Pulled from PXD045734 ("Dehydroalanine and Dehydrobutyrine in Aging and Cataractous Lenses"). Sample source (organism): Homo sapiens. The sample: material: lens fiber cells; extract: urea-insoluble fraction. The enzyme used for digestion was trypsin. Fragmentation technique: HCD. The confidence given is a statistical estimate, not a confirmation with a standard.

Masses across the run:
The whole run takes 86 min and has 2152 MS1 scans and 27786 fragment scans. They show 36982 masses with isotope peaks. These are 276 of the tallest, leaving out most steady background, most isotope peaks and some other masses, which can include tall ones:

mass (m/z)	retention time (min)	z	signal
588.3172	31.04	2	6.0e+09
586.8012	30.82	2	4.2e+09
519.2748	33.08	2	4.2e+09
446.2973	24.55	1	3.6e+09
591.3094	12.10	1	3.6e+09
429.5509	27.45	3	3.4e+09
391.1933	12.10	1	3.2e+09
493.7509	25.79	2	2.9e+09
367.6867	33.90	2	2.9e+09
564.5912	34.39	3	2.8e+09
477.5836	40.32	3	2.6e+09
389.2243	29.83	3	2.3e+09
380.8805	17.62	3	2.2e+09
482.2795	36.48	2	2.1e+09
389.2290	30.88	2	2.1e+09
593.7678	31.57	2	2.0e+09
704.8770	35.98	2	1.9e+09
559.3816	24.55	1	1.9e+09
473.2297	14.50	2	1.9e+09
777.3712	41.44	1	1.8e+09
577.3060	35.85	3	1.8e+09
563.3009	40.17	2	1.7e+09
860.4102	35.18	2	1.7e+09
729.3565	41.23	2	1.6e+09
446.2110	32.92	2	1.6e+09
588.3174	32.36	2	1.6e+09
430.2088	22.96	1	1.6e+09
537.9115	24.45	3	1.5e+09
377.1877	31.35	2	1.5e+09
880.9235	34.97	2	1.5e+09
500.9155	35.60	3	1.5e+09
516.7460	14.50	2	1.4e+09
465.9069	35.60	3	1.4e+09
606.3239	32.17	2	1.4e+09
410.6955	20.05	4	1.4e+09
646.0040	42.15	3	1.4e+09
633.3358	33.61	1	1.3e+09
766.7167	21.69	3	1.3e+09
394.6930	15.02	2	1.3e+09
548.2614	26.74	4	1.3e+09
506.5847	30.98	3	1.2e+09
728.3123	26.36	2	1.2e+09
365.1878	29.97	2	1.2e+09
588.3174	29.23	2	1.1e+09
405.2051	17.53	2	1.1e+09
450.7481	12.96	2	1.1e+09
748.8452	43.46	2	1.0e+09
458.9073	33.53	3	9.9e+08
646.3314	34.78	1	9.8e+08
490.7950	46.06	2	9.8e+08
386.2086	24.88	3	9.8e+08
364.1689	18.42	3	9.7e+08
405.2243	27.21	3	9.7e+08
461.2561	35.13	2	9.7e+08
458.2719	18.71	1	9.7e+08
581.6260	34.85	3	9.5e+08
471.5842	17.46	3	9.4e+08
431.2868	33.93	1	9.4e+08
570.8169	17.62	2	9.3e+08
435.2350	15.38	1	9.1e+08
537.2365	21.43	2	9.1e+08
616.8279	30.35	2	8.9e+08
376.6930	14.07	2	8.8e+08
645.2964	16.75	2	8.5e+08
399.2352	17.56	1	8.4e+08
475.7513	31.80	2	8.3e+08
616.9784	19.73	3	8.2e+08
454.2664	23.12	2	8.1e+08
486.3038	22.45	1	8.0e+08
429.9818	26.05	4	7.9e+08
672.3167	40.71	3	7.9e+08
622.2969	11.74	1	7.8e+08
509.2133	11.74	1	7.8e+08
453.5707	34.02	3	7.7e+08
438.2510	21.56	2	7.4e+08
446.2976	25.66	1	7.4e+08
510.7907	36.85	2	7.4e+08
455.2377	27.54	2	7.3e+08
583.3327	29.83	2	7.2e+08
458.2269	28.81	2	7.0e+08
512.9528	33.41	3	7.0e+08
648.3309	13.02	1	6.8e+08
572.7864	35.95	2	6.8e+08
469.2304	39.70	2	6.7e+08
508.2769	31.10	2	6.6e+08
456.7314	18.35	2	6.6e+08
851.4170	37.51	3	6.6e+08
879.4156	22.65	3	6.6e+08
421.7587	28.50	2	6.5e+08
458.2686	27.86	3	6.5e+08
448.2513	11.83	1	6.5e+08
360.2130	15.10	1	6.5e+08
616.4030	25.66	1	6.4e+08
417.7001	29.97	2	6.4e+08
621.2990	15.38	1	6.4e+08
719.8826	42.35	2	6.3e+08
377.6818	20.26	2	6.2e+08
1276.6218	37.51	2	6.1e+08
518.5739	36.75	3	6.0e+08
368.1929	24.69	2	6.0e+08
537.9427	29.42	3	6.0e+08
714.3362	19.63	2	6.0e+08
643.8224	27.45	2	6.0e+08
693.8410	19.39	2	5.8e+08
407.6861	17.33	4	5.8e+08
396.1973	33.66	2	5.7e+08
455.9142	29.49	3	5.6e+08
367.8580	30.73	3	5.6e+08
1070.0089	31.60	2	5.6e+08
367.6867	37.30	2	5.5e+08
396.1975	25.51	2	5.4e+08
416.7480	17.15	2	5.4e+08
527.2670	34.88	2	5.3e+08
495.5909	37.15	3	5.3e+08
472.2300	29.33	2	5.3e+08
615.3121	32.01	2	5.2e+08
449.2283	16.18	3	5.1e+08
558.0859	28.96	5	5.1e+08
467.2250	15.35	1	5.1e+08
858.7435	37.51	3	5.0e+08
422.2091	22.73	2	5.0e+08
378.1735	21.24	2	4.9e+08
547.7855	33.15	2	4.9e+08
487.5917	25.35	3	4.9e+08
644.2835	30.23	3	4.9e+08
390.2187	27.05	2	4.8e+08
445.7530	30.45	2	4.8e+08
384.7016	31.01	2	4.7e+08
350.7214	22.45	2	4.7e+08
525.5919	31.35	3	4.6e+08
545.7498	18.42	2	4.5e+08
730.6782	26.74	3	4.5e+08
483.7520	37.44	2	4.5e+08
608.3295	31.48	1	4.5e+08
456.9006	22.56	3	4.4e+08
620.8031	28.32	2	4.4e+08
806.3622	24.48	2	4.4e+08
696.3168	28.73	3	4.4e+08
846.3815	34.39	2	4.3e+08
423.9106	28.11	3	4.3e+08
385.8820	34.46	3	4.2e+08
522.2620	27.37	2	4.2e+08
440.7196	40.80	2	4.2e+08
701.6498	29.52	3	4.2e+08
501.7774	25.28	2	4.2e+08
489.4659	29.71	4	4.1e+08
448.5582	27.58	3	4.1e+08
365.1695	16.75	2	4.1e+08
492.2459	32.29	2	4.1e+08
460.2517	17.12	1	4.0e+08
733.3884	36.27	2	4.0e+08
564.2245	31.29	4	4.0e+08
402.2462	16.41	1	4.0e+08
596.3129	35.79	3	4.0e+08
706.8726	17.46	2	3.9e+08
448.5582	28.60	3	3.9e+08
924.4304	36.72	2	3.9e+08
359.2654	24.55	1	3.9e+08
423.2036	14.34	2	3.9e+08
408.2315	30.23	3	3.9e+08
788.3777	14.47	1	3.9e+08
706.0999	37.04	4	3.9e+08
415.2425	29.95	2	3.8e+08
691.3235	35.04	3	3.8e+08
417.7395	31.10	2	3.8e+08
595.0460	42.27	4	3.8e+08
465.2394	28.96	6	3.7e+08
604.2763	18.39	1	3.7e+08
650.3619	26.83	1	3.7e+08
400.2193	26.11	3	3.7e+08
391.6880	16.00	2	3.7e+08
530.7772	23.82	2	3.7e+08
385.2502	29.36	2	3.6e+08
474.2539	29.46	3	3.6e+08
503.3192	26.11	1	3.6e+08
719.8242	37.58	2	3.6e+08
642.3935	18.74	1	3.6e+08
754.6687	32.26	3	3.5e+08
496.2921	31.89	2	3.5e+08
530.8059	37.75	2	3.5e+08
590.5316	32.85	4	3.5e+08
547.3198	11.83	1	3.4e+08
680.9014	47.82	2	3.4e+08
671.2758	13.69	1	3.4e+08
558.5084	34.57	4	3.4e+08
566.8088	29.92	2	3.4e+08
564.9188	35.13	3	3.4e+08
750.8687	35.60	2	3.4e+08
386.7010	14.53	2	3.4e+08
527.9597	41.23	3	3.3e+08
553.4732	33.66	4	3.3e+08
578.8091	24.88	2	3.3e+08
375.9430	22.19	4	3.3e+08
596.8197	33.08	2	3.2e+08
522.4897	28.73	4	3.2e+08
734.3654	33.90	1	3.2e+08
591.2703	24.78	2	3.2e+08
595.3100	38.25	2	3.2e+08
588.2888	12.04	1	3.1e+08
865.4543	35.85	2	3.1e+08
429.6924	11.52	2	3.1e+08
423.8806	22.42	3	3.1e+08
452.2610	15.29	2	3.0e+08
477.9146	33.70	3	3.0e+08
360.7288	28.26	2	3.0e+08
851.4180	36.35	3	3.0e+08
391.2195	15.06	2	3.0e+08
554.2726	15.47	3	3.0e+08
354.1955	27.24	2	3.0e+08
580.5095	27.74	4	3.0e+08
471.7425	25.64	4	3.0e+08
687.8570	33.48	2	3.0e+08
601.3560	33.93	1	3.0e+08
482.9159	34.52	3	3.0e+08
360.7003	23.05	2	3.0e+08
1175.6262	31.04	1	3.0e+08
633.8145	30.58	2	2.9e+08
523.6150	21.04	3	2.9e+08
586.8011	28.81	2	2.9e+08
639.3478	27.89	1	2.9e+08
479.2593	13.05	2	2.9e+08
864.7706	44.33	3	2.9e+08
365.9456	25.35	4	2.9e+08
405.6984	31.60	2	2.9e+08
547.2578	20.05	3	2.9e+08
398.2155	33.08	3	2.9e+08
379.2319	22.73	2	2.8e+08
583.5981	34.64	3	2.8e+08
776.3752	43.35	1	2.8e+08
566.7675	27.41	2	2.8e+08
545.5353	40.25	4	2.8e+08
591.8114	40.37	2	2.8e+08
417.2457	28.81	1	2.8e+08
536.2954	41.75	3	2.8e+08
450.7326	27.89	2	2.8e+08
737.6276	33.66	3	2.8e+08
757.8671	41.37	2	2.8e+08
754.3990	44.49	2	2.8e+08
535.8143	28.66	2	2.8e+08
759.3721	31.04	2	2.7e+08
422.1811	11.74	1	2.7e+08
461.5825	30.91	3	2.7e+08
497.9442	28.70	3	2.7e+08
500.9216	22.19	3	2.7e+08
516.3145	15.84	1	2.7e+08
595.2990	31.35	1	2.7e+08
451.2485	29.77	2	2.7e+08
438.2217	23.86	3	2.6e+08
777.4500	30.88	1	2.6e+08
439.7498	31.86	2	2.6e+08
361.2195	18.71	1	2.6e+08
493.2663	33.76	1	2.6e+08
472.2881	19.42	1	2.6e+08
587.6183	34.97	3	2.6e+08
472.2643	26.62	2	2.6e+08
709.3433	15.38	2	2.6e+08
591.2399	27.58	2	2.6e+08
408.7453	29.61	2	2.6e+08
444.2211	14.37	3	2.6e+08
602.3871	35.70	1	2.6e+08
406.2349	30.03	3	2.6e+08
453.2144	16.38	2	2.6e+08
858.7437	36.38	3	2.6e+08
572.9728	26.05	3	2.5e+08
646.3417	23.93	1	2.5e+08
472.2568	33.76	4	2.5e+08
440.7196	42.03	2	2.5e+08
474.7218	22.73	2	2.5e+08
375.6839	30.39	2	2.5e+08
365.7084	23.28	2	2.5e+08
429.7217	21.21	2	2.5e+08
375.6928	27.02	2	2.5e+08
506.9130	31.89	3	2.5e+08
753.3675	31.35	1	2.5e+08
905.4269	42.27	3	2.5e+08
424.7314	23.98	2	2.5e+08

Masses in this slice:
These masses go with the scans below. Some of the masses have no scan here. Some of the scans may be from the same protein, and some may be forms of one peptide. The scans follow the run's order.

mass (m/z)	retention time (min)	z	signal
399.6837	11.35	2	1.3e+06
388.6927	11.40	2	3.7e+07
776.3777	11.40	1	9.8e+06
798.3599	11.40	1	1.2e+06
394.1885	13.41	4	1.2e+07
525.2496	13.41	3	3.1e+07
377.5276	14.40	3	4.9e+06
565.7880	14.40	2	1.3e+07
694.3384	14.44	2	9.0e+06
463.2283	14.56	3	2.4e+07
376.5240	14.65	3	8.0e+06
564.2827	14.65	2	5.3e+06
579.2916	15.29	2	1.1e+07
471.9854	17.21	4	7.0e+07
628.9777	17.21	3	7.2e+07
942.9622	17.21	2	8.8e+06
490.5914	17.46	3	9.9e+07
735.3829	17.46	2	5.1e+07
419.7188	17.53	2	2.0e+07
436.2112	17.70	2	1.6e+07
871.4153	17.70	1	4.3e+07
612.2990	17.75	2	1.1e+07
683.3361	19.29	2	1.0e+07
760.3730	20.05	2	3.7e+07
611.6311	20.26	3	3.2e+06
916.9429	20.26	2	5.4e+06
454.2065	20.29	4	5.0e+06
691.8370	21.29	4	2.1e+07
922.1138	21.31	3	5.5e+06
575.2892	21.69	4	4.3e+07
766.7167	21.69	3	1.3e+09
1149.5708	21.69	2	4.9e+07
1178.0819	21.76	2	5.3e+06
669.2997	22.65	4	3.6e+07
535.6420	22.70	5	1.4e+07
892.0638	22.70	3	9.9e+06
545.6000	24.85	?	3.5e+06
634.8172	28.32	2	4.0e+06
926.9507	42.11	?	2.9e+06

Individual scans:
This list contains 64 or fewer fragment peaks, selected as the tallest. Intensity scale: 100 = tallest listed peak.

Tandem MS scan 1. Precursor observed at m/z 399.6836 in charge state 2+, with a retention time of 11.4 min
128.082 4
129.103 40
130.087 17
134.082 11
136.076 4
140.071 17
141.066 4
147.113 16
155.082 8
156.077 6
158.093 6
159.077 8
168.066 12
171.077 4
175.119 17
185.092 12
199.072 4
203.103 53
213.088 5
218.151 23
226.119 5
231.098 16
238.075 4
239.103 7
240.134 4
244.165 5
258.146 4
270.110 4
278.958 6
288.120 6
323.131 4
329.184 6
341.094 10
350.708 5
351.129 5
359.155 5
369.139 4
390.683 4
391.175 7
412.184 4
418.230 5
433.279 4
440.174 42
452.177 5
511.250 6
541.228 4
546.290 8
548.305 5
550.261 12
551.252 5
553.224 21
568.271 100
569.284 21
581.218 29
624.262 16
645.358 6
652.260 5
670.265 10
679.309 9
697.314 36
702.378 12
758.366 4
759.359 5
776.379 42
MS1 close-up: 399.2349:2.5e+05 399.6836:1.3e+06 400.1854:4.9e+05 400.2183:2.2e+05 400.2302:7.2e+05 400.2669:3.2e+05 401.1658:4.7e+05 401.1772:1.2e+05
Suggested sequence: TEGAAEAK and a sodium ion in place of a proton (+21.982 Da), position not fixed by the fragments
Certainty: 90%
Interpreted peaks: y1 147.113; y2 218.151; y5 511.250; y6 568.271; y7 697.314; b2 231.098; b3 288.120; b4 359.155; b6 581.218; b7 652.260; y1-H2O 129.103; y1-NH3 130.087; y6-H2O 550.261; y7-H2O 679.309; b2-H2O 213.088; b3-H2O 270.110; b5-H2O 412.184; a2 203.103; a6 553.224; a7 624.262; precursor-H2O²⁺ 390.683; precursor-NH3²⁺ 391.175; int. GAAE[+21.9819] 351.129

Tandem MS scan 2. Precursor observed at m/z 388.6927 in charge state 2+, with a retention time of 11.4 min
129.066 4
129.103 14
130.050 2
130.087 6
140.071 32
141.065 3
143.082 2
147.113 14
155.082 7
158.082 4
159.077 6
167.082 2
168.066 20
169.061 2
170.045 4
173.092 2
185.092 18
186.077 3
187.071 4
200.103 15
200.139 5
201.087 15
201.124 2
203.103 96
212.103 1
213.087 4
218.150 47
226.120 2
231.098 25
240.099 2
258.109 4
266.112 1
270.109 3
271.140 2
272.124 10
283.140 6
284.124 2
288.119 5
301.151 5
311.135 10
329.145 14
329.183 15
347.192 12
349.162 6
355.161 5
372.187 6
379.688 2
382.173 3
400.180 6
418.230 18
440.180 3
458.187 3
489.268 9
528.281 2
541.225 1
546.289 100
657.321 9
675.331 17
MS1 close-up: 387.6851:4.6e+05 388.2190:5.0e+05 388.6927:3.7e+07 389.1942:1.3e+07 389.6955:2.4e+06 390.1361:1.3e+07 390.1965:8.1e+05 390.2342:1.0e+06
Against scan 1, this peptide measures about 21.98 Da lighter. Recurring here: that scan's b2, b3, y1 and y2. Shifted by that mass: that scan's y5 to 489.268, y6 to 546.289, y7 to 675.331.
Suggested sequence: TEGAAEAK
Certainty: 99%
Interpreted peaks: y1 147.113; y2 218.150; y3 347.192; y4 418.230; y5 489.268; y6 546.289; y7 675.331; b2 231.098; b3 288.119; y1-H2O 129.103; y1-NH3 130.087; y2-H2O 200.139; y2-NH3 201.124; y3-H2O 329.183; y6-H2O 528.281; y7-H2O 657.321; b2-H2O 213.087; b3-H2O 270.109; b6-H2O 541.225; a2 203.103; precursor-H2O²⁺ 379.688; int. GA 129.066; int. AA 143.082; int. EG-CO 159.077; int. EG-H2O 169.061; int. AE-CO 173.092; int. EG 187.071; int. GAA 200.103; int. AE 201.087; int. EGA-H2O 240.099; int. EGA 258.109; int. AAE 272.124; int. EGAA 329.145

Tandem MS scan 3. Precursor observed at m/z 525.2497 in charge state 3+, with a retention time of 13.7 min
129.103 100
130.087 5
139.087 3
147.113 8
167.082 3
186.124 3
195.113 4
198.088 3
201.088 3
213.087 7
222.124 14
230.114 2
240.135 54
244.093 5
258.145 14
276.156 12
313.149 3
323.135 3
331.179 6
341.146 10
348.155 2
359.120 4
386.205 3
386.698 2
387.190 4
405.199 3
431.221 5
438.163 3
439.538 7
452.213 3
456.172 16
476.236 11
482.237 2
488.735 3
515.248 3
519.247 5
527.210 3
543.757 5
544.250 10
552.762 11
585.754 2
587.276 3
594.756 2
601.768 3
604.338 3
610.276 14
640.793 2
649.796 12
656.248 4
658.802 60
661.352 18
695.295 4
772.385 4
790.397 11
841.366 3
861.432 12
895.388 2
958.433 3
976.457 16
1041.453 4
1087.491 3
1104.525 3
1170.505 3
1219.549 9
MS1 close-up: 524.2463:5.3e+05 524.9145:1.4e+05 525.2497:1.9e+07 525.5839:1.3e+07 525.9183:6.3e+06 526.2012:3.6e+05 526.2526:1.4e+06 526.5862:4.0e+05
Suggested sequence: EKPDQDAEGKAEEK
Certainty: 99%
Interpreted peaks: y1 147.113; y2 276.156; y3 405.199; y4 476.236; y6 661.352; y6²⁺ 331.179; y7 790.397; y8 861.432; y8²⁺ 431.221; y9 976.457; y9²⁺ 488.735; y10 1104.525; y10²⁺ 552.762; y11 1219.549; y11²⁺ 610.276; y12²⁺ 658.802; y12³⁺ 439.538; y13³⁺ 482.237; b2 258.145; b12²⁺ 649.796; y1-H2O 129.103; y1-NH3 130.087; y3-H2O 387.190; y7-H2O 772.385; y7-H2O²⁺ 386.698; y10-NH3 1087.491; y10-H2O²⁺ 543.757; y10-NH3²⁺ 544.250; y11-NH3²⁺ 601.768; b2-H2O 240.135; b4-H2O 452.213; b6-H2O 695.295; b6-H2O²⁺ 348.155; b8-H2O 895.388; b12-H2O²⁺ 640.793; precursor-H2O³⁺ 519.247; int. GK 186.124; int. AE 201.088; int. PD 213.087; int. DQ 244.093; int. PDQ 341.146; int. DQD 359.120; int. AEGK 386.205; int. PDQD 456.172; int. PDQDA 527.210; int. PDQDAE 656.248

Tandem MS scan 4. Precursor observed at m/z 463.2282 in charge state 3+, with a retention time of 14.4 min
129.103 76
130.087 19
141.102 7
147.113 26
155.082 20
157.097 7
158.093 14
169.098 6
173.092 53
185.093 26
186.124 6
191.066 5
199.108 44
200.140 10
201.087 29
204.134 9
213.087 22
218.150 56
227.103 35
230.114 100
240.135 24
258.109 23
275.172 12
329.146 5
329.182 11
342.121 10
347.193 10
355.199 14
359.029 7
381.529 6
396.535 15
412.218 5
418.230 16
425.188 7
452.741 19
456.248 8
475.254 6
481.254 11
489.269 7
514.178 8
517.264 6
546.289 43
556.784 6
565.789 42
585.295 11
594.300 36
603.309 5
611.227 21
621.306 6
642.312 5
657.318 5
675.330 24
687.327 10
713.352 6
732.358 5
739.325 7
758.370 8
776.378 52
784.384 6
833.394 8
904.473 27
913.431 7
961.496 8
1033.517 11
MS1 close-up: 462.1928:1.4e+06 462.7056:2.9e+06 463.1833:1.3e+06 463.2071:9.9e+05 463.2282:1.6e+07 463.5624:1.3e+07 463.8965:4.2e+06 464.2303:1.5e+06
Suggested sequence: not identified

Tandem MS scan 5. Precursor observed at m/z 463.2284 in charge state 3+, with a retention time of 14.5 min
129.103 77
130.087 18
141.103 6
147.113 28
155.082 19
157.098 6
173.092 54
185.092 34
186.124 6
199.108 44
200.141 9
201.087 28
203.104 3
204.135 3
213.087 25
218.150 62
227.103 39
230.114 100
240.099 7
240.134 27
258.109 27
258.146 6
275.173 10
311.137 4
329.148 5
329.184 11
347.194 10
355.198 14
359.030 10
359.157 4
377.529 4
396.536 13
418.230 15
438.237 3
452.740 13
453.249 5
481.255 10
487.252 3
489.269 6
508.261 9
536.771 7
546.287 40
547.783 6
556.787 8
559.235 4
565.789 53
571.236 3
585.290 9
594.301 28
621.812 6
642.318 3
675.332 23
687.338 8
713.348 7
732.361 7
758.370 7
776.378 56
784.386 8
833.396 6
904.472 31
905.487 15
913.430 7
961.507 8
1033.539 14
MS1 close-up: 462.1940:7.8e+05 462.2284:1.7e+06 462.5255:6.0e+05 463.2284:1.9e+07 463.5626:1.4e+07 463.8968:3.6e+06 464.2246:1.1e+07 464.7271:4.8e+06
Against scan 2, this peptide measures about 611.29 Da heavier. The peaks in common include that scan's y1, y2, y3, y4, y5, y6 and y7.
Suggested sequence: [+57.0215]-AEPEKTEGAAEAK
Certainty: 70%
Interpreted peaks: y1 147.113; y2 218.150; y3 347.194; y4 418.230; y5 489.269; y6 546.287; y7 675.332; y8 776.378; y9 904.472; y9²⁺ 452.740; y11²⁺ 565.789; y11³⁺ 377.529; b2 258.109; b6 713.348; y1-H2O 129.103; y1-NH3 130.087; y2-H2O 200.141; y3-H2O 329.184; y8-H2O 758.370; y10-H2O²⁺ 508.261; y11-H2O²⁺ 556.787; b2-H2O 240.099; a2 230.114; int. AE-CO 173.092; int. EP-CO 199.108; int. AE 201.087; int. EP 227.103; int. EK-H2O 240.134; int. EK 258.146; int. EGAA 329.148; int. PEK 355.198; int. TEGA 359.157; int. PEKTE 585.290

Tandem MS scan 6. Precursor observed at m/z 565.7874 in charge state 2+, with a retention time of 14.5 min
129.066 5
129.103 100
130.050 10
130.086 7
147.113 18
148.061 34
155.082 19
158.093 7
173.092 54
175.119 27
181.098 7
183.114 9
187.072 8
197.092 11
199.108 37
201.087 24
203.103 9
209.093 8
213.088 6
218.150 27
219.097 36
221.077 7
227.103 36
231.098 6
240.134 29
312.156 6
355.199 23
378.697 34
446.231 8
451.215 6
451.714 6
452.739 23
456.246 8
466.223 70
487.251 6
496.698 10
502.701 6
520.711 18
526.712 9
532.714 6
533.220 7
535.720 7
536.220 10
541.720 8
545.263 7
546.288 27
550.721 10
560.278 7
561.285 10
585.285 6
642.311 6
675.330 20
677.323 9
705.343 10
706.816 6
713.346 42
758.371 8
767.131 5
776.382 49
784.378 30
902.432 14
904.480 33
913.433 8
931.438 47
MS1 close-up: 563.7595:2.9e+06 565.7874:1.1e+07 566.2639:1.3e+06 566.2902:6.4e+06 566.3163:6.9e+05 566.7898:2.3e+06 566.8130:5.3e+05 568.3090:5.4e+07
Compared with scan 2, this peptide measures about 354.19 Da heavier. Recurring here: that scan's y1, y2, y6 and y7. Shifted by that mass: that scan's b2 to 585.285 (b5 here), b3 to 642.311 (b6 here).
Suggested sequence: PEKTEGAAEAK
Certainty: 99%
Interpreted peaks: y1 147.113; y2 218.150; y6 546.288; y7 675.330; y8 776.382; y9 904.480; y9²⁺ 452.739; b2 227.103; b3 355.199; b4 456.246; b5 585.285; b6 642.311; b7 713.346; b8 784.378; b9 913.433; y1-H2O 129.103; y1-NH3 130.086; y8-H2O 758.371; b2-H2O 209.093; a2 199.108

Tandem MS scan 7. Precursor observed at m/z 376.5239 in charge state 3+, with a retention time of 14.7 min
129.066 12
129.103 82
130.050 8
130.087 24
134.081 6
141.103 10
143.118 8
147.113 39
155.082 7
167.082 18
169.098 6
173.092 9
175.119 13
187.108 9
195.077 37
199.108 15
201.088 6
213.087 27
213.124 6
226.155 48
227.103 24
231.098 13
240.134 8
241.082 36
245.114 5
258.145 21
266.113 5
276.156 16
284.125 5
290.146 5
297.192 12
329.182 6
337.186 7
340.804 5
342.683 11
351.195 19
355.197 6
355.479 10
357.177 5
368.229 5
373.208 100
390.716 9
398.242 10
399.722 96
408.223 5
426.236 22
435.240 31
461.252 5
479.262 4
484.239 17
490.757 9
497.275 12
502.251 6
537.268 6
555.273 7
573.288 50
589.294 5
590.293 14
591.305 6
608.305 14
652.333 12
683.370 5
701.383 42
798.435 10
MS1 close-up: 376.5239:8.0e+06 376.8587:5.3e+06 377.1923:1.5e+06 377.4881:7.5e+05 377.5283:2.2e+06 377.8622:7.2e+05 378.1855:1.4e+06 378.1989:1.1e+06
Suggested sequence: EEAPKAEPEK
Certainty: 99%
Interpreted peaks: y1 147.113; y2 276.156; y3 373.208; y3²⁺ 187.108; y4 502.251; y5 573.288; y6 701.383; y6²⁺ 351.195; y7 798.435; y7²⁺ 399.722; y8²⁺ 435.240; b5 555.273; y1-H2O 129.103; y1-NH3 130.087; y2-H2O 258.145; y3-H2O 355.197; y4-H2O 484.239; y6-H2O 683.370; y6-NH3²⁺ 342.683; y7-H2O²⁺ 390.716; y8-H2O²⁺ 426.236; y9-H2O²⁺ 490.757; b2-H2O 241.082; b5-H2O 537.268; b6-H2O 608.305; a2 231.098; int. AP-CO 141.103; int. AP 169.098; int. EA-CO 173.092; int. EP-CO 199.108; int. EA 201.088; int. PK 226.155; int. EP 227.103; int. APK 297.192; int. KAE 329.182; int. APKA 368.229; int. PKAEPE 652.333

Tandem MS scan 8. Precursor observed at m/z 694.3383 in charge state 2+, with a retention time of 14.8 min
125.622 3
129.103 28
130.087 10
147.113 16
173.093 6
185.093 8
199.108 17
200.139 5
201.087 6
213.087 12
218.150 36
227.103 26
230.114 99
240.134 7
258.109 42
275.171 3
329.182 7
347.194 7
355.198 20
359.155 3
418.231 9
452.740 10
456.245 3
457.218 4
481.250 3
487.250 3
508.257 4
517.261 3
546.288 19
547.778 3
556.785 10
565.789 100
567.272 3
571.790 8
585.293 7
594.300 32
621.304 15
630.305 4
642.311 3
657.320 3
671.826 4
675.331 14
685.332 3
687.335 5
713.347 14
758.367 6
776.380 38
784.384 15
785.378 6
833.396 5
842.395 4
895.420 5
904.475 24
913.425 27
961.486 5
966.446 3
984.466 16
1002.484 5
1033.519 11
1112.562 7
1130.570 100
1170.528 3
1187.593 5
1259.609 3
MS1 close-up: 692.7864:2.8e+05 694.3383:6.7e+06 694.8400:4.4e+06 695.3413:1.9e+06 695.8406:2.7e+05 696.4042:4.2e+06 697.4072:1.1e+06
Relative to scan 6, the neutral mass is about 257.10 Da heavier. The two peak together, so the shorter may have broken off the longer in the ion source. Shared peaks include that scan's y1, y2, y6, y7, y8, y9 and y9²⁺. Moved by the same mass: that scan's b4 to 713.347 (b6 here), b5 to 842.395 (b7 here), b9 to 1170.528 (b11 here).
Suggested sequence: [+57.0215]-AEPEKTEGAAEAK
Certainty: 85%
Interpreted peaks: y1 147.113; y2 218.150; y3 347.194; y4 418.231; y6 546.288; y7 675.331; y8 776.380; y9 904.475; y9²⁺ 452.740; y10 1033.519; y10²⁺ 517.261; y11 1130.570; y11²⁺ 565.789; y12 1259.609; y12²⁺ 630.305; b2 258.109; b6 713.347; b7 842.395; b11 1170.528; y1-H2O 129.103; y1-NH3 130.087; y2-H2O 200.139; y3-H2O 329.182; y7-H2O 657.320; y8-H2O 758.367; y10-H2O²⁺ 508.257; y11-H2O 1112.562; y11-H2O²⁺ 556.785; y12-H2O²⁺ 621.304; a2 230.114; precursor-H2O²⁺ 685.332; int. AE-CO 173.093; int. EP-CO 199.108; int. AE 201.087; int. EP 227.103; int. PEK 355.198; int. TEGA 359.155; int. PEKT 456.245; int. PEKTE 585.293; int. PEKTEG 642.311

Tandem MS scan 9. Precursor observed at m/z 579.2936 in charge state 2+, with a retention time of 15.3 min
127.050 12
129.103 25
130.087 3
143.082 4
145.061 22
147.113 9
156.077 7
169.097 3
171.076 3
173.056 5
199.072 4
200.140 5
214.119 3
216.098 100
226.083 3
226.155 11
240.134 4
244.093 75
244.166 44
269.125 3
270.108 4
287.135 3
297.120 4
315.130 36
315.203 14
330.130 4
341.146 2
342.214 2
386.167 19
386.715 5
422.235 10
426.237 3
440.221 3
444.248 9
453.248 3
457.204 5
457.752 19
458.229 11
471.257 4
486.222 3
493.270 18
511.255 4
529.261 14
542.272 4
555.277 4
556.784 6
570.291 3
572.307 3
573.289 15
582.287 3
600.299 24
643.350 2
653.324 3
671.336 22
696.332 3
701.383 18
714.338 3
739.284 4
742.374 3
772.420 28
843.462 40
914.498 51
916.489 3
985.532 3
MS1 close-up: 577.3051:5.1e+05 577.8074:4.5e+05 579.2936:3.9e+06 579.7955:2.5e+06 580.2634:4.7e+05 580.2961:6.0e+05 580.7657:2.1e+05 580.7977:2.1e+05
Suggested sequence: [+57.0215]-DAAAAKEEAPK
Certainty: 80%
Other contenders: D[+57.0215]AAAAKEEAPK (confidence 10%)
The site of the modification is ambiguous.
Interpreted peaks under the best match: y1 147.113; y2 244.166; y3 315.203; y4 444.248; y5 573.289; y6 701.383; y7 772.420; y7²⁺ 386.715; y8 843.462; y8²⁺ 422.235; y9 914.498; y9²⁺ 457.752; y10 985.532; y10²⁺ 493.270; b1 173.056; b2 244.093; b3 315.130; b4 386.167; b5 457.204; b7 714.338; y1-H2O 129.103; y1-NH3 130.087; y2-H2O 226.155; y4-H2O 426.237; y5-H2O 555.277; b2-H2O 226.083; b3-H2O 297.120; b7-H2O 696.332; a1 145.061; a2 216.098; a3 287.135; precursor-H2O²⁺ 570.291; int. AA 143.082; int. AP 169.097; int. AK 200.140; int. AAA 214.119; int. EEA 330.130; int. AAAK 342.214

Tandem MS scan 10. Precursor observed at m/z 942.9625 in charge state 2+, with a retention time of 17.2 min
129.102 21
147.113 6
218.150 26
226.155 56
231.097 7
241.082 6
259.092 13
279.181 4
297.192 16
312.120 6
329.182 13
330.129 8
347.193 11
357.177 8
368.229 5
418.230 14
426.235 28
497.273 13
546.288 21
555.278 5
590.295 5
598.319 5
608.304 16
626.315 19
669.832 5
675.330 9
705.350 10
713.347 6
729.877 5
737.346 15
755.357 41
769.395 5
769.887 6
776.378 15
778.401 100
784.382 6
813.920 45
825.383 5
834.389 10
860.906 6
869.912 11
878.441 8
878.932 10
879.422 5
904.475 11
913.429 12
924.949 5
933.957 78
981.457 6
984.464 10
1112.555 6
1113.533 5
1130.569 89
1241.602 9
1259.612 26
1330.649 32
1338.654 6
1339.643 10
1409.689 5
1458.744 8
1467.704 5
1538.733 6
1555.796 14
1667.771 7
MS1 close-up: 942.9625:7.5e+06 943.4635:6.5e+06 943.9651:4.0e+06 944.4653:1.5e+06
Compared with scan 8, this peptide measures about 497.25 Da heavier. Shared peaks include scan 8's y3, y4, y6, y7, y8, y9, y11 and y12. Shifted by that mass: scan 8's b2 to 755.357 (b7 here), b7 to 1339.643 (b12 here), b11 to 1667.771 (b16 here).
Suggested sequence: EEAPKAEPEKTEGAAEAK
Certainty: 99%
Interpreted peaks: y1 147.113; y2 218.150; y3 347.193; y4 418.230; y6 546.288; y7 675.330; y8 776.378; y9 904.475; y11 1130.569; y12 1259.612; y13 1330.649; y14 1458.744; y14²⁺ 729.877; y15 1555.796; y15²⁺ 778.401; y16²⁺ 813.920; y17²⁺ 878.441; b2 259.092; b3 330.129; b5 555.278; b6 626.315; b7 755.357; b9 981.457; b12 1339.643; b14 1467.704; b15 1538.733; b16 1667.771; b16²⁺ 834.389; b17²⁺ 869.912; y1-H2O 129.102; y3-H2O 329.182; y11-H2O 1112.555; y11-NH3 1113.533; y12-H2O 1241.602; y15-H2O²⁺ 769.395; y15-NH3²⁺ 769.887; b2-H2O 241.082; b3-H2O 312.120; b6-H2O 608.304; b7-H2O 737.346; b16-H2O²⁺ 825.383; b17-H2O²⁺ 860.906; a2 231.097; a6 598.319; precursor-H2O²⁺ 933.957; int. PK 226.155; int. APK 297.192; int. APKA 368.229; int. EAPK 426.235

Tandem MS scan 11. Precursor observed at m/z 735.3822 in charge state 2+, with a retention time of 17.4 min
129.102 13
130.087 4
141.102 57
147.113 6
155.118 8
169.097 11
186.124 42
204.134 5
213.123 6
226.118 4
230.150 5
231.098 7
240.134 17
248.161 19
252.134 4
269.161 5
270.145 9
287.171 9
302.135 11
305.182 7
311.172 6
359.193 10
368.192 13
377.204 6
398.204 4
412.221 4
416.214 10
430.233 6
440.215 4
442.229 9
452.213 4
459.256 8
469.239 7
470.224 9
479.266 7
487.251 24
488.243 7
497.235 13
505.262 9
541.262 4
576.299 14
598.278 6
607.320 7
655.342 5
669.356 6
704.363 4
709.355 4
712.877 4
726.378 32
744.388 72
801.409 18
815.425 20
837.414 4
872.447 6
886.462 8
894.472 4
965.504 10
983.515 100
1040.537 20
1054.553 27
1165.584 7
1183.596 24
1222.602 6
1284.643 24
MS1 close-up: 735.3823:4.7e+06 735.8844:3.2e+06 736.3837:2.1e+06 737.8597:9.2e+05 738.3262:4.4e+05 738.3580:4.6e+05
Suggested sequence: [+57.0215]-KTEAPAAPAAQETK
Certainty: 85%
Interpreted peaks: y1 147.113; y2 248.161; y3 377.204; y4 505.262; y5 576.299; y7 744.388; y8 815.425; y9 886.462; y10 983.515; y11 1054.553; y12 1183.596; y13 1284.643; b1 186.124; b2 287.171; b3 416.214; b4 487.251; b6 655.342; b7 726.378; b8²⁺ 412.221; b9 894.472; b10 965.504; b12 1222.602; y1-H2O 129.102; y1-NH3 130.087; y2-H2O 230.150; y3-H2O 359.193; y12-H2O 1165.584; b2-H2O 269.161; b2-NH3 270.145; b3-H2O 398.204; b4-H2O 469.239; b4-NH3 470.224; b7-NH3 709.355; a4 459.256; int. AP-CO 141.102; int. AP 169.097; int. TE 231.098; int. APA 240.134; int. TEA 302.135; int. APAA 311.172; int. PAAQ 368.192; int. PAAQE 497.235

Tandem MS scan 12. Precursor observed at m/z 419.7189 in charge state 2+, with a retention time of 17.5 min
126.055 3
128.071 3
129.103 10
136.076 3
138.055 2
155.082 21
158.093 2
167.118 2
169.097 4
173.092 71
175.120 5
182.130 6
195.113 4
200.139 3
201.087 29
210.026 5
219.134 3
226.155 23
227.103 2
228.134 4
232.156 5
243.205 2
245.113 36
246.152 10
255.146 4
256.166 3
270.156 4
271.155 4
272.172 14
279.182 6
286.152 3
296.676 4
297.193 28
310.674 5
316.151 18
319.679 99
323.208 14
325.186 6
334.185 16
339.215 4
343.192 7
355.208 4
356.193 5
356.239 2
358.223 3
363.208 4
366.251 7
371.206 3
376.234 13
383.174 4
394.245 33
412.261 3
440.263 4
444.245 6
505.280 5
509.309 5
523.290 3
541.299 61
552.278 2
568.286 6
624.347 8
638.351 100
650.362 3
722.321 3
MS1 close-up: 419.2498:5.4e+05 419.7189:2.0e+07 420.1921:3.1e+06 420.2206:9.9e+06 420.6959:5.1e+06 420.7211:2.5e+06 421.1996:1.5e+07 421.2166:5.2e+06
Suggested sequence: AEPPKAPE
Certainty: 98%
Interpreted peaks: y2 245.113; y3 316.151; y4 444.245; y5 541.299; y5²⁺ 271.155; y6 638.351; y6²⁺ 319.679; b2 201.087; b5 523.290; y2-H2O 227.103; y6-H2O²⁺ 310.674; b5-H2O 505.280; a2 173.092; int. PP-CO 167.118; int. AP 169.097; int. PP 195.113; int. KA 200.139; int. PK 226.155; int. PKA 297.193; int. PPK 323.208; int. PPKA 394.245

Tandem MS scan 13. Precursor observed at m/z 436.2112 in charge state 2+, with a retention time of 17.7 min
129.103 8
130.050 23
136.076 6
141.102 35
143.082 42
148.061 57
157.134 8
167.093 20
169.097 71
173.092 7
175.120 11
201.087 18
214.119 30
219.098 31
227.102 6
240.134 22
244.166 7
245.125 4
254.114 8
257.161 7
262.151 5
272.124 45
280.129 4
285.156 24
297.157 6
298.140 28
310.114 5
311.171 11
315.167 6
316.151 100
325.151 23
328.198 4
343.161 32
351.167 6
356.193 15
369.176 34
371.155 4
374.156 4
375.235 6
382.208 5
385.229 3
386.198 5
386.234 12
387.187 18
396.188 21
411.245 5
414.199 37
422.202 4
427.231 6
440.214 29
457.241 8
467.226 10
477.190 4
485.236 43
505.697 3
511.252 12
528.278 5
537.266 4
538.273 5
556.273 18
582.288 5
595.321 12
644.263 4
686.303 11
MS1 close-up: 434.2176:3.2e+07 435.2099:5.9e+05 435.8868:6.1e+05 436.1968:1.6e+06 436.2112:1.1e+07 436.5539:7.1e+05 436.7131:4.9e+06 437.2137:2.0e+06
Suggested sequence: AAEAAAAPAE
Certainty: 99%
Interpreted peaks: y1 148.061; y2 219.098; y3 316.151; y4 387.187; b2 143.082; b3 272.124; b4 343.161; b5 414.199; b6 485.236; b7 556.273; y1-H2O 130.050; y2-H2O 201.087; y3-H2O 298.140; y4-H2O 369.176; y5-H2O 440.214; y6-H2O 511.252; y7-H2O 582.288; b3-H2O 254.114; b4-H2O 325.151; b5-H2O 396.188; b6-H2O 467.226; a4 315.167; a6 457.241; a7 528.278; int. AP-CO 141.102; int. AP 169.097; int. AAA 214.119; int. AAP 240.134; int. AAAA 285.156; int. AAAP 311.171

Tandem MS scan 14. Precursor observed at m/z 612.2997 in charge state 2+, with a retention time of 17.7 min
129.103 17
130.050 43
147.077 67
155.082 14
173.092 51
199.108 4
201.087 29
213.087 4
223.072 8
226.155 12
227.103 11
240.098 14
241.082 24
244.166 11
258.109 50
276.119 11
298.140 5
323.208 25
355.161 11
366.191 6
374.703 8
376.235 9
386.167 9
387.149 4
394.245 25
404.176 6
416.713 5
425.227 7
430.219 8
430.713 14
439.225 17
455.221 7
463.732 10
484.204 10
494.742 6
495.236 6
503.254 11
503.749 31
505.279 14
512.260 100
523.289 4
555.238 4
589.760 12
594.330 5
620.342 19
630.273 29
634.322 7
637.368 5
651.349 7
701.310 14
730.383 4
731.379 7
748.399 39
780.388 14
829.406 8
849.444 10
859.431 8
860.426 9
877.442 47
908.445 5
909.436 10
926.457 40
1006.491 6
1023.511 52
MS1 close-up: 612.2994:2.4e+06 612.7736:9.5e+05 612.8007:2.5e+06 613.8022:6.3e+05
Compared with scan 12, the neutral mass is about 385.16 Da heavier. The peaks in common include scan 12's b2 and b5. Shifted by that mass, divided by the ion's charge: scan 12's y2 to 630.273 (y5 here), y3 to 701.310 (y6 here), y4 to 829.406 (y7 here), y5 to 926.457 (y8 here), y5²⁺ to 463.732 (y8²⁺ here).
Suggested sequence: AEPPKAPEQEQ
Certainty: 99%
Interpreted peaks: y1 147.077; y2 276.119; y3 404.176; y5 630.273; y6 701.310; y7 829.406; y8 926.457; y8²⁺ 463.732; y9 1023.511; y9²⁺ 512.260; b2 201.087; b3 298.140; b5 523.289; b6 594.330; y1-NH3 130.050; y2-H2O 258.109; y3-H2O 386.167; y3-NH3 387.149; y8-H2O 908.445; y8-NH3 909.436; y8-NH3²⁺ 455.221; y9-NH3 1006.491; y9-H2O²⁺ 503.254; y9-NH3²⁺ 503.749; b5-H2O 505.279; a2 173.092; int. EP-CO 199.108; int. PK 226.155; int. EP 227.103; int. PPK 323.208; int. PEQ 355.161; int. PPKA 394.245; int. PEQE 484.204; int. PPKAPE 620.342; int. PKAPEQ 651.349

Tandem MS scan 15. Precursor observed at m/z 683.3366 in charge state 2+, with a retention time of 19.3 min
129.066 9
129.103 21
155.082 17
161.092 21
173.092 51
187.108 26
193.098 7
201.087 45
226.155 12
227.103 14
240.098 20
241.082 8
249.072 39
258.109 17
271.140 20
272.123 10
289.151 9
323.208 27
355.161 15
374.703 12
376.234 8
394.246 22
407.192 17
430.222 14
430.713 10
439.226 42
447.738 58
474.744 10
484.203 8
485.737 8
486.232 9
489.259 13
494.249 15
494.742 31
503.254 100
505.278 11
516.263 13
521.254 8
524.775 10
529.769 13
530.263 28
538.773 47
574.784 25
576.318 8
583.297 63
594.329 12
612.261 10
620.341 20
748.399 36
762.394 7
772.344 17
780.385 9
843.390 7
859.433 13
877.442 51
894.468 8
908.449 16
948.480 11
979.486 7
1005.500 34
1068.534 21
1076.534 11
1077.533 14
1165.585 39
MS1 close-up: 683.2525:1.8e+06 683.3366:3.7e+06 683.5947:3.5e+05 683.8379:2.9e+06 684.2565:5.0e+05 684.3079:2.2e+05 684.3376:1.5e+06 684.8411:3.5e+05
Compared with scan 14, this peptide measures about 142.07 Da heavier. Recurring here: that scan's b2 and b6. Shifted by that mass: scan 14's y1 to 289.151 (y3 here), y5 to 772.344 (y7 here), y6 to 843.390 (y8 here), y8 to 1068.534 (y10 here), y9 to 1165.585 (y11 here).
Suggested sequence: AEPPKAPEQEQAA
Certainty: 99%
Interpreted peaks: y2 161.092; y3 289.151; y7 772.344; y8 843.390; y10 1068.534; y11 1165.585; y11²⁺ 583.297; b2 201.087; b6 594.329; b9 948.480; b9²⁺ 474.744; b10 1077.533; y3-H2O 271.140; y3-NH3 272.123; y11-NH3²⁺ 574.784; b5-H2O 505.278; b6-H2O 576.318; b10-H2O²⁺ 530.263; a2 173.092; int. PPK 323.208; int. PEQ 355.161; int. PPKA 394.246; int. PEQE 484.203; int. PEQEQ 612.261; int. PPKAPE 620.341

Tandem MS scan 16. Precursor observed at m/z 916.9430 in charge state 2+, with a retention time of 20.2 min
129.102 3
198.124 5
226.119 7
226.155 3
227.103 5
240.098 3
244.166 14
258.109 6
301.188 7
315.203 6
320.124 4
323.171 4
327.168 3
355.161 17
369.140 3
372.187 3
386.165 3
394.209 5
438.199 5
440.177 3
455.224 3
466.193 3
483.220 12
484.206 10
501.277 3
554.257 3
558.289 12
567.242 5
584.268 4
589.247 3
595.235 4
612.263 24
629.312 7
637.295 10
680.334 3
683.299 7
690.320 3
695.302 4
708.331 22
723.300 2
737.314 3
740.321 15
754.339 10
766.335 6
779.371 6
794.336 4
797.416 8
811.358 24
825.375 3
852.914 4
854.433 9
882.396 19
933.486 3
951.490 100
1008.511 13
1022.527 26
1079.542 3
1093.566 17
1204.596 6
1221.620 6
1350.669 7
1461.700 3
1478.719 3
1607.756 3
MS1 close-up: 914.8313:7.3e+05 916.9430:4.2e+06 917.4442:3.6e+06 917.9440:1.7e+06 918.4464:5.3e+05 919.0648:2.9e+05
Suggested sequence: [+57.0215]-APEQEQAAPGPAAGGEAPK
Certainty: 85%
Interpreted peaks: y2 244.166; y3 315.203; y6 558.289; y9 797.416; y10 854.433; y11 951.490; y12 1022.527; y13 1093.566; y14 1221.620; y15 1350.669; y16 1478.719; y17 1607.756; y18²⁺ 852.914; b2 226.119; b3 355.161; b4 483.220; b5 612.263; b6 740.321; b7 811.358; b8 882.396; y1-H2O 129.102; y2-H2O 226.155; y11-H2O 933.486; y14-NH3 1204.596; y16-NH3 1461.700; b4-NH3 466.193; b5-NH3 595.235; b6-NH3 723.300; b7-NH3 794.336; a2 198.124; a3 327.168; a4 455.224; a5 584.268; int. PE 227.103; int. EQ-H2O 240.098; int. EQ 258.109; int. APGP 323.171; int. QEQ 386.165; int. PGPAA 394.209; int. PEQE 484.206; int. PEQEQA 683.299

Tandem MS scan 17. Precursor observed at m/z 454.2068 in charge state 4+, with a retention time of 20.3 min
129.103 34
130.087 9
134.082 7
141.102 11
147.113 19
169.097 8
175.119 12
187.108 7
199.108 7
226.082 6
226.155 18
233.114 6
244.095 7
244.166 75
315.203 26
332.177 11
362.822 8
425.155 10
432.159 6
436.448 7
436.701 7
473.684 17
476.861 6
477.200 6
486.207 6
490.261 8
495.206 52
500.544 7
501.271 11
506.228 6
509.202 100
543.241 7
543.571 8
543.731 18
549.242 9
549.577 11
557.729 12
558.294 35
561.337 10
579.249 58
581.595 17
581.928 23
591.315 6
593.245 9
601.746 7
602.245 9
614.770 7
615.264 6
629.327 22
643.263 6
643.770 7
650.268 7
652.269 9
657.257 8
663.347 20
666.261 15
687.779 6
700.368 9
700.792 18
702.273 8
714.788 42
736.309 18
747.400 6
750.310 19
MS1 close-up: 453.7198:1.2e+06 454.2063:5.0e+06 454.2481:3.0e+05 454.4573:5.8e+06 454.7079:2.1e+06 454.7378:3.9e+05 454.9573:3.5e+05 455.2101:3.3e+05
Suggested sequence: APEQEQAAPGPAAGGEAPK, carrying a calcium ion in place of two protons (+37.947 Da) at an undetermined site
Certainty: 40%
Interpreted peaks: y1 147.113; y2 244.166; y3 315.203; y5 501.271; y6 558.294; y7 629.327; y8 700.368; y18⁴⁺ 436.448; b2 169.097; y1-H2O 129.103; y1-NH3 130.087; y2-H2O 226.155; a2 141.102; int. GGE-H2O 226.082; int. GGE 244.095; y18⁴⁺+i 436.701

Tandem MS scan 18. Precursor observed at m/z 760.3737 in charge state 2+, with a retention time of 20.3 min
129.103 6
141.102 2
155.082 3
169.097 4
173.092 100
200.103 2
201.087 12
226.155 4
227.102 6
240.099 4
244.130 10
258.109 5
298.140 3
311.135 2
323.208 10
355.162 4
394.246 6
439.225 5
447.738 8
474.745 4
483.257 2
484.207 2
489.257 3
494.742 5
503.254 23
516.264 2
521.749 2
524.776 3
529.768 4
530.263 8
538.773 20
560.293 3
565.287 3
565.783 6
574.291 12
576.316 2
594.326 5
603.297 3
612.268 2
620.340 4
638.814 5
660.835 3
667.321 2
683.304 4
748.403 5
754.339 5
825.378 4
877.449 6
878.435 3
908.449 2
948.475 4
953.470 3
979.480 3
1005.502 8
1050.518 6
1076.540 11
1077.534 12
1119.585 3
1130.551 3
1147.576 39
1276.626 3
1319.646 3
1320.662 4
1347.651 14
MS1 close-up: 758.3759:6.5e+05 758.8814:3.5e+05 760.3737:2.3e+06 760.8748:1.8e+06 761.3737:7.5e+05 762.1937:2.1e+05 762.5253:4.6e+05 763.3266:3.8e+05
Relative to scan 15, the neutral mass is about 154.07 Da heavier. Shared peaks include scan 15's b2, b6, b9, b9²⁺ and b10. Shifted by that mass: that scan's y11 to 1319.646 (y13 here).
Suggested sequence: AEPPKAPEQEQAAPG
Certainty: 99%
Interpreted peaks: y2 173.092; y3 244.130; y13 1319.646; b2 201.087; b3 298.140; b6 594.326; b9 948.475; b9²⁺ 474.745; b10 1077.534; b11²⁺ 603.297; b12 1276.626; b12²⁺ 638.814; b13 1347.651; y2-H2O 155.082; y7-NH3 683.304; b6-H2O 576.316; b10-H2O²⁺ 530.263; int. AP-CO 141.102; int. AP 169.097; int. QA 200.103; int. PK 226.155; int. EP 227.102; int. EQ-H2O 240.099; int. EQ 258.109; int. PPK 323.208; int. PEQ 355.162; int. PPKA 394.246; int. PEQE 484.207; int. PEQEQ 612.268; int. PPKAPE 620.340

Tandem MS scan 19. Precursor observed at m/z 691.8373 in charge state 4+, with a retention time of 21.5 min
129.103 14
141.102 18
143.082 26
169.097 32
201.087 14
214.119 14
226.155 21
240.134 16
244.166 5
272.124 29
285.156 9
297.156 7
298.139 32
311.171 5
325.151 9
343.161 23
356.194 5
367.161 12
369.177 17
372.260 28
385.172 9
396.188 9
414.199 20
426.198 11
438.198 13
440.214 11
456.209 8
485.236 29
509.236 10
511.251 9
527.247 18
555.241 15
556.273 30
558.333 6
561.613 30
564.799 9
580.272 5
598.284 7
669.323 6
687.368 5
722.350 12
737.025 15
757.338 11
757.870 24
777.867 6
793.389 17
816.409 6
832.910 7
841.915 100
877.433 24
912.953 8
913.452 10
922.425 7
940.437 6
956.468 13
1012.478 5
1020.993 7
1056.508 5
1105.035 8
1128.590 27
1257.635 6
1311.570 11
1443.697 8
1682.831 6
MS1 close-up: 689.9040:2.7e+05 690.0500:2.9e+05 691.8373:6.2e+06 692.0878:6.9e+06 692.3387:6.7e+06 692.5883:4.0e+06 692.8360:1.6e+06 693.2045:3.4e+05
Relative to scan 13, the neutral mass is about 1892.91 Da heavier. The peaks in common include scan 13's b2, b3, b4, b5, b6 and b7.
Suggested sequence: AAEAAAAPAESAAPAAGEEPSKEEGEPKK
Certainty: 98%
Interpreted peaks: y3 372.260; y6 687.368; y7 816.409; y10 1128.590; y10²⁺ 564.799; y11 1257.635; y13 1443.697; y13²⁺ 722.350; y14²⁺ 757.870; y15²⁺ 793.389; y16 1682.831; y16²⁺ 841.915; y16³⁺ 561.613; y17²⁺ 877.433; y18²⁺ 912.953; y19²⁺ 956.468; y20²⁺ 1020.993; y21²⁺ 1056.508; y22²⁺ 1105.035; y22³⁺ 737.025; b2 143.082; b3 272.124; b4 343.161; b5 414.199; b6 485.236; b7 556.273; b11 940.437; y1-H2O 129.103; y16-H2O²⁺ 832.910; y20-NH3²⁺ 1012.478; b4-H2O 325.151; b5-H2O 396.188; b11-H2O 922.425; int. AP-CO 141.102; int. AP 169.097; int. AE 201.087; int. AAA 214.119; int. PK 226.155; int. AAP 240.134; int. AAAA 285.156; int. PAAG 297.156; int. PAE 298.139; int. AAAP 311.171; int. APAE 369.177; int. PAES 385.172; int. PAAGE 426.198; int. PAESA 456.209; int. PAESAA 527.247; int. PAAGEE 555.241; y18²⁺+i 913.452

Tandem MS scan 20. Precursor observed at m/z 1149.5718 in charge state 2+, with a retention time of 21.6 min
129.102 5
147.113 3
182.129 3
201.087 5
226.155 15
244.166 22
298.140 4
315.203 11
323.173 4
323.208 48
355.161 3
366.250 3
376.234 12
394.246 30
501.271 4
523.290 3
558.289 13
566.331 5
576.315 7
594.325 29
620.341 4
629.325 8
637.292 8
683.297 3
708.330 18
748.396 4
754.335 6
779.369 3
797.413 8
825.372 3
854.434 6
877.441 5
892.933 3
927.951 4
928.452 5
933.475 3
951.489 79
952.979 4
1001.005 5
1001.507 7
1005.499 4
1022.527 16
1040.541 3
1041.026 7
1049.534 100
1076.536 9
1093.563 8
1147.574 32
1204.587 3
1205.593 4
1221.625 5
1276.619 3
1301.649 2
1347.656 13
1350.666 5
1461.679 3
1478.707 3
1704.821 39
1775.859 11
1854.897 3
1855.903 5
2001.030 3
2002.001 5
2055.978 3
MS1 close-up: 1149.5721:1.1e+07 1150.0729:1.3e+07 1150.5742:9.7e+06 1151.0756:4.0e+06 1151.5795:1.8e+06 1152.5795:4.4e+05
Relative to scan 16, the neutral mass is about 465.26 Da heavier. Shared peaks include that scan's y6, y9, y10, y11, y12, y13, y14 and y15. Shifted by that mass: that scan's b7 to 1276.619 (b12 here), b8 to 1347.656 (b13 here).
Suggested sequence: AEPPKAPEQEQAAPGPAAGGEAPK
Certainty: 99%
Interpreted peaks: y1 147.113; y2 244.166; y3 315.203; y5 501.271; y6 558.289; y7 629.325; y9 797.413; y10 854.434; y11 951.489; y12 1022.527; y13 1093.563; y14 1221.625; y15 1350.666; y18 1704.821; y19 1775.859; y21²⁺ 1001.005; y22²⁺ 1049.534; b2 201.087; b3 298.140; b5 523.290; b6 594.325; b12 1276.619; b13 1347.656; b20 1854.897; b20²⁺ 927.951; y1-H2O 129.102; y2-H2O 226.155; y11-H2O 933.475; y12-NH3 1005.499; y14-NH3 1204.587; y22-NH3²⁺ 1041.026; b6-H2O 576.315; a6 566.331; int. APGP 323.173; int. PPK 323.208; int. PEQ 355.161; int. PPKA 394.246; int. PPKAPE 620.341; int. PEQEQA 683.297; b20²⁺+i 928.452; y21²⁺+i 1001.507; y14-NH3+i 1205.593; b20+i 1855.903

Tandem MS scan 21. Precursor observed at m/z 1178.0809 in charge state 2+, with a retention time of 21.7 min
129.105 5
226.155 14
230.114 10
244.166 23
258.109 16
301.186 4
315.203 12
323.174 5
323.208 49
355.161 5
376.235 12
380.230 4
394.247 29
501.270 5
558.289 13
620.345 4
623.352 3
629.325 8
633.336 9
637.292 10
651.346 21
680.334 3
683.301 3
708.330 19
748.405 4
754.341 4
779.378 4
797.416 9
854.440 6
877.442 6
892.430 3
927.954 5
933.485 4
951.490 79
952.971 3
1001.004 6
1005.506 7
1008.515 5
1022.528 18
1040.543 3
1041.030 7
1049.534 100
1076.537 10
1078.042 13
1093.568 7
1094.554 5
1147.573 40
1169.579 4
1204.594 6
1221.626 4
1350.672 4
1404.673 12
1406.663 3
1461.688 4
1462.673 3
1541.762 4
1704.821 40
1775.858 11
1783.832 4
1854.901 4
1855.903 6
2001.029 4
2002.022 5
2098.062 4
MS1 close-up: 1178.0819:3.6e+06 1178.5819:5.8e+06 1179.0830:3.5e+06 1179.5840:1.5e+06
Relative to scan 20, this peptide measures about 57.02 Da heavier. Recurring here: that scan's y12, y13, y14, y15, y18, y19, y21²⁺ and y22²⁺. Moved by the same mass: that scan's b2 to 258.109, b3 to 355.161, b6 to 651.346, b13 to 1404.673.
Suggested sequence: [+57.0215]-AEPPKAPEQEQAAPGPAAGGEAPK
Certainty: 65%
Other contenders: AE[+57.0215]PPKAPEQEQAAPGPAAGGEAPK (confidence 10%)
The site of the modification is ambiguous.
Interpreted peaks under the best match: y2 244.166; y3 315.203; y5 501.270; y6 558.289; y7 629.325; y9 797.416; y10 854.440; y11 951.490; y12 1022.528; y13 1093.568; y14 1221.626; y15 1350.672; y18 1704.821; y19 1775.858; y21²⁺ 1001.004; y22 2098.062; y22²⁺ 1049.534; b2 258.109; b3 355.161; b6 651.346; b7 748.405; b8 877.442; b9 1005.506; b13 1404.673; b19 1854.901; b19²⁺ 927.954; y2-H2O 226.155; y11-H2O 933.485; y13-NH3 1076.537; y14-NH3 1204.594; y16-NH3 1461.688; y22-NH3²⁺ 1041.030; b6-H2O 633.336; a2 230.114; a6 623.352; precursor-NH3²⁺ 1169.579; int. APGP 323.174; int. PPK 323.208; int. PPKA 394.247; int. PPKAPE 620.345; int. PEQEQA 683.301; b19+i 1855.903

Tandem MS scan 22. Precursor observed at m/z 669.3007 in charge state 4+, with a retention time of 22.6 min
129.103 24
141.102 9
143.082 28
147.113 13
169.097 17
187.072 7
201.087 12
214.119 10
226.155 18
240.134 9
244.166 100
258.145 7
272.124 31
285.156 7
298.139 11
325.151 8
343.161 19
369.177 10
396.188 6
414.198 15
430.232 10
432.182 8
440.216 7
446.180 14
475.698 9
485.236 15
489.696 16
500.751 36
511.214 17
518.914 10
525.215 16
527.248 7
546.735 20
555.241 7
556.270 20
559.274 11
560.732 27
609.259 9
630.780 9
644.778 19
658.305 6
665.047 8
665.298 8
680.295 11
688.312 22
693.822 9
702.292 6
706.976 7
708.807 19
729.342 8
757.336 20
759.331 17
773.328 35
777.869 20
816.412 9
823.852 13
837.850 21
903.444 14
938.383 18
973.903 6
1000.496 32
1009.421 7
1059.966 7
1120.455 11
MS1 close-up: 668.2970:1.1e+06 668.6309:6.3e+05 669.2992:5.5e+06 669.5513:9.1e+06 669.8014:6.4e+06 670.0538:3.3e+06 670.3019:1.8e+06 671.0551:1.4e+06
Against scan 19, this peptide measures about 90.15 Da lighter. Shared peaks include scan 19's b2, b3, b4, b5, b6 and b7. Moved by the same mass, divided by the ion's charge: scan 19's y22²⁺ to 1059.966 (y21²⁺ here), y22³⁺ to 706.976 (y21³⁺ here).
Suggested sequence: AAEAAAAPAESAAPAAGEEPSKEEGEPK, carrying a calcium ion in place of two protons (+37.947 Da) at an undetermined site
Certainty: 90%
Interpreted peaks: y1 147.113; y2 244.166; y4 430.232; y5 559.274; y6 688.312; y7 816.412; y8 903.444; y9 1000.496; y9²⁺ 500.751; y12²⁺ 658.305; y13²⁺ 693.822; y14²⁺ 729.342; y15²⁺ 777.869; y15³⁺ 518.914; y21²⁺ 1059.966; y21³⁺ 706.976; b2 143.082; b3 272.124; b4 343.161; b5 414.198; b6 485.236; b7 556.270; b13 1120.455; y1-H2O 129.103; y2-H2O 226.155; b4-H2O 325.151; b5-H2O 396.188; precursor-NH3⁴⁺ 665.047; int. AP-CO 141.102; int. AP 169.097; int. GE 187.072; int. AE 201.087; int. AAA 214.119; int. AAP 240.134; int. KE 258.145; int. AAAA 285.156; int. PAAGEE 555.241; precursor-NH3⁴⁺+i 665.298

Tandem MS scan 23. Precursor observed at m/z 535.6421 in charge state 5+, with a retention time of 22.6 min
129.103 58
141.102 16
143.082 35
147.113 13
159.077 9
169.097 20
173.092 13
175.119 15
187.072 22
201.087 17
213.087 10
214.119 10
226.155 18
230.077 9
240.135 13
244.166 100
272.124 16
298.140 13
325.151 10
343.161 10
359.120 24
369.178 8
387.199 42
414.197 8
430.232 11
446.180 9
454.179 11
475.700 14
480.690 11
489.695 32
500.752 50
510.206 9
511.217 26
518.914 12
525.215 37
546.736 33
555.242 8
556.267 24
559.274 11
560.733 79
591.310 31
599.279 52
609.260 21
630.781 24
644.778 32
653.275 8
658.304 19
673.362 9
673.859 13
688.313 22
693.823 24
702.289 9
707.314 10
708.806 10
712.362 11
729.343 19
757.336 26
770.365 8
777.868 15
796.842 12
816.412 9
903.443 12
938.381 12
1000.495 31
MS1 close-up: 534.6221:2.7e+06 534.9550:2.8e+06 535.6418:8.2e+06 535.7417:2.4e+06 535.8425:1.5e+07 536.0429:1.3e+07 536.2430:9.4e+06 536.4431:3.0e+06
The same neutral mass as scan 22, at another charge and at about the same time. Shared peaks include that scan's y8, y9, y9²⁺, y12²⁺, y13²⁺, y14²⁺, y15²⁺ and y15³⁺.
Suggested sequence: AAEAAAAPAESAAPAAGEEPSKEEGEPK plus a calcium ion in place of two protons (+37.947 Da), site not determined
Certainty: 90%
Interpreted peaks: y1 147.113; y2 244.166; y4 430.232; y5 559.274; y6 688.313; y7 816.412; y8 903.443; y9 1000.495; y9²⁺ 500.752; y12²⁺ 658.304; y13²⁺ 693.823; y14²⁺ 729.343; y15²⁺ 777.868; y15³⁺ 518.914; b2 143.082; b3 272.124; b4 343.161; b5 414.197; b7 556.267; y1-H2O 129.103; y2-H2O 226.155; b4-H2O 325.151; int. AAA 214.119; int. AAP 240.135; int. PAAGEE 555.242

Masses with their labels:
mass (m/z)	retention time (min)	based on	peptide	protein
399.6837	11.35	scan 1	TEGAAEAK plus a sodium ion in place of a proton (+21.982 Da), site not determined	BASP1
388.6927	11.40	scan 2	TEGAAEAK	BASP1
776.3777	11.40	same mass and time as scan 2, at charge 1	TEGAAEAK	BASP1
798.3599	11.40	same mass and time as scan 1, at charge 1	TEGAAEAK and a sodium ion in place of a proton (+21.982 Da), position not fixed by the fragments	BASP1
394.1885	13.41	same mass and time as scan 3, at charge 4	EKPDQDAEGKAEEK	BASP1
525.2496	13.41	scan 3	EKPDQDAEGKAEEK	BASP1
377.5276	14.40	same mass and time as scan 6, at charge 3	PEKTEGAAEAK	BASP1
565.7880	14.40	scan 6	PEKTEGAAEAK	BASP1
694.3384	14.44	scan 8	[+57.0215]-AEPEKTEGAAEAK	BASP1
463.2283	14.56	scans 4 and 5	[+57.0215]-AEPEKTEGAAEAK (uncertain)	BASP1, if the peptide is right
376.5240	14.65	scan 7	EEAPKAEPEK	BASP1
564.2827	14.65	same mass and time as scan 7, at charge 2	EEAPKAEPEK	BASP1
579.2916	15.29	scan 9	[+57.0215]-DAAAAKEEAPK (site uncertain)	BASP1
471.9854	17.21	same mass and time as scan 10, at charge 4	EEAPKAEPEKTEGAAEAK	BASP1
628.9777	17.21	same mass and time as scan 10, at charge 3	EEAPKAEPEKTEGAAEAK	BASP1
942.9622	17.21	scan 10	EEAPKAEPEKTEGAAEAK	BASP1
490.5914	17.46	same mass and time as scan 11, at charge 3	[+57.0215]-KTEAPAAPAAQETK	BASP1
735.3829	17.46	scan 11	[+57.0215]-KTEAPAAPAAQETK	BASP1
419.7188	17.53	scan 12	AEPPKAPE	BASP1
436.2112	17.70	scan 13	AAEAAAAPAE	BASP1
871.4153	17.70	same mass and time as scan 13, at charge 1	AAEAAAAPAE	BASP1
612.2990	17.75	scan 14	AEPPKAPEQEQ	BASP1
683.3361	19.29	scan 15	AEPPKAPEQEQAA	BASP1
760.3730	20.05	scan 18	AEPPKAPEQEQAAPG	BASP1
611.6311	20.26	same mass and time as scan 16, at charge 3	[+57.0215]-APEQEQAAPGPAAGGEAPK	BASP1
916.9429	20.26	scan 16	[+57.0215]-APEQEQAAPGPAAGGEAPK	BASP1
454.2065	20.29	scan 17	APEQEQAAPGPAAGGEAPK and a calcium ion in place of two protons (+37.947 Da), position not fixed by the fragments (only a guess)	BASP1, if the peptide is right
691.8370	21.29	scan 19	AAEAAAAPAESAAPAAGEEPSKEEGEPKK	BASP1
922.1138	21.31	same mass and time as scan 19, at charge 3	AAEAAAAPAESAAPAAGEEPSKEEGEPKK	BASP1
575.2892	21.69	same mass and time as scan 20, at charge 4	AEPPKAPEQEQAAPGPAAGGEAPK	BASP1
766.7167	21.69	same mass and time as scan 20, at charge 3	AEPPKAPEQEQAAPGPAAGGEAPK	BASP1
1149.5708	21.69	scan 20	AEPPKAPEQEQAAPGPAAGGEAPK	BASP1
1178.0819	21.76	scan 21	[+57.0215]-AEPPKAPEQEQAAPGPAAGGEAPK (uncertain)	BASP1, if the peptide is right
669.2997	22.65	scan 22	AAEAAAAPAESAAPAAGEEPSKEEGEPK and a calcium ion in place of two protons (+37.947 Da), position not fixed by the fragments	BASP1
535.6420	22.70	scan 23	AAEAAAAPAESAAPAAGEEPSKEEGEPK and a calcium ion in place of two protons (+37.947 Da), position not fixed by the fragments	BASP1
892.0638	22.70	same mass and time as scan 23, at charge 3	AAEAAAAPAESAAPAAGEEPSKEEGEPK with a calcium ion in place of two protons (+37.947 Da) (unlocalised)	BASP1
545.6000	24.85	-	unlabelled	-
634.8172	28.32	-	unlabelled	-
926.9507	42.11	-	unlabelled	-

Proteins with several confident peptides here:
- Scans 1, 2, 3, 6, 7, 8, 9, 10, 11, 12, 13, 14, 15, 16, 18, 19, 20, 22 and 23: 17 peptides of Brain acid soluble protein 1 (BASP1, P80723). These scans cover residues 56-69 and 74-163 of its 227 residues. Scans 5, 17 and 21 may belong here too.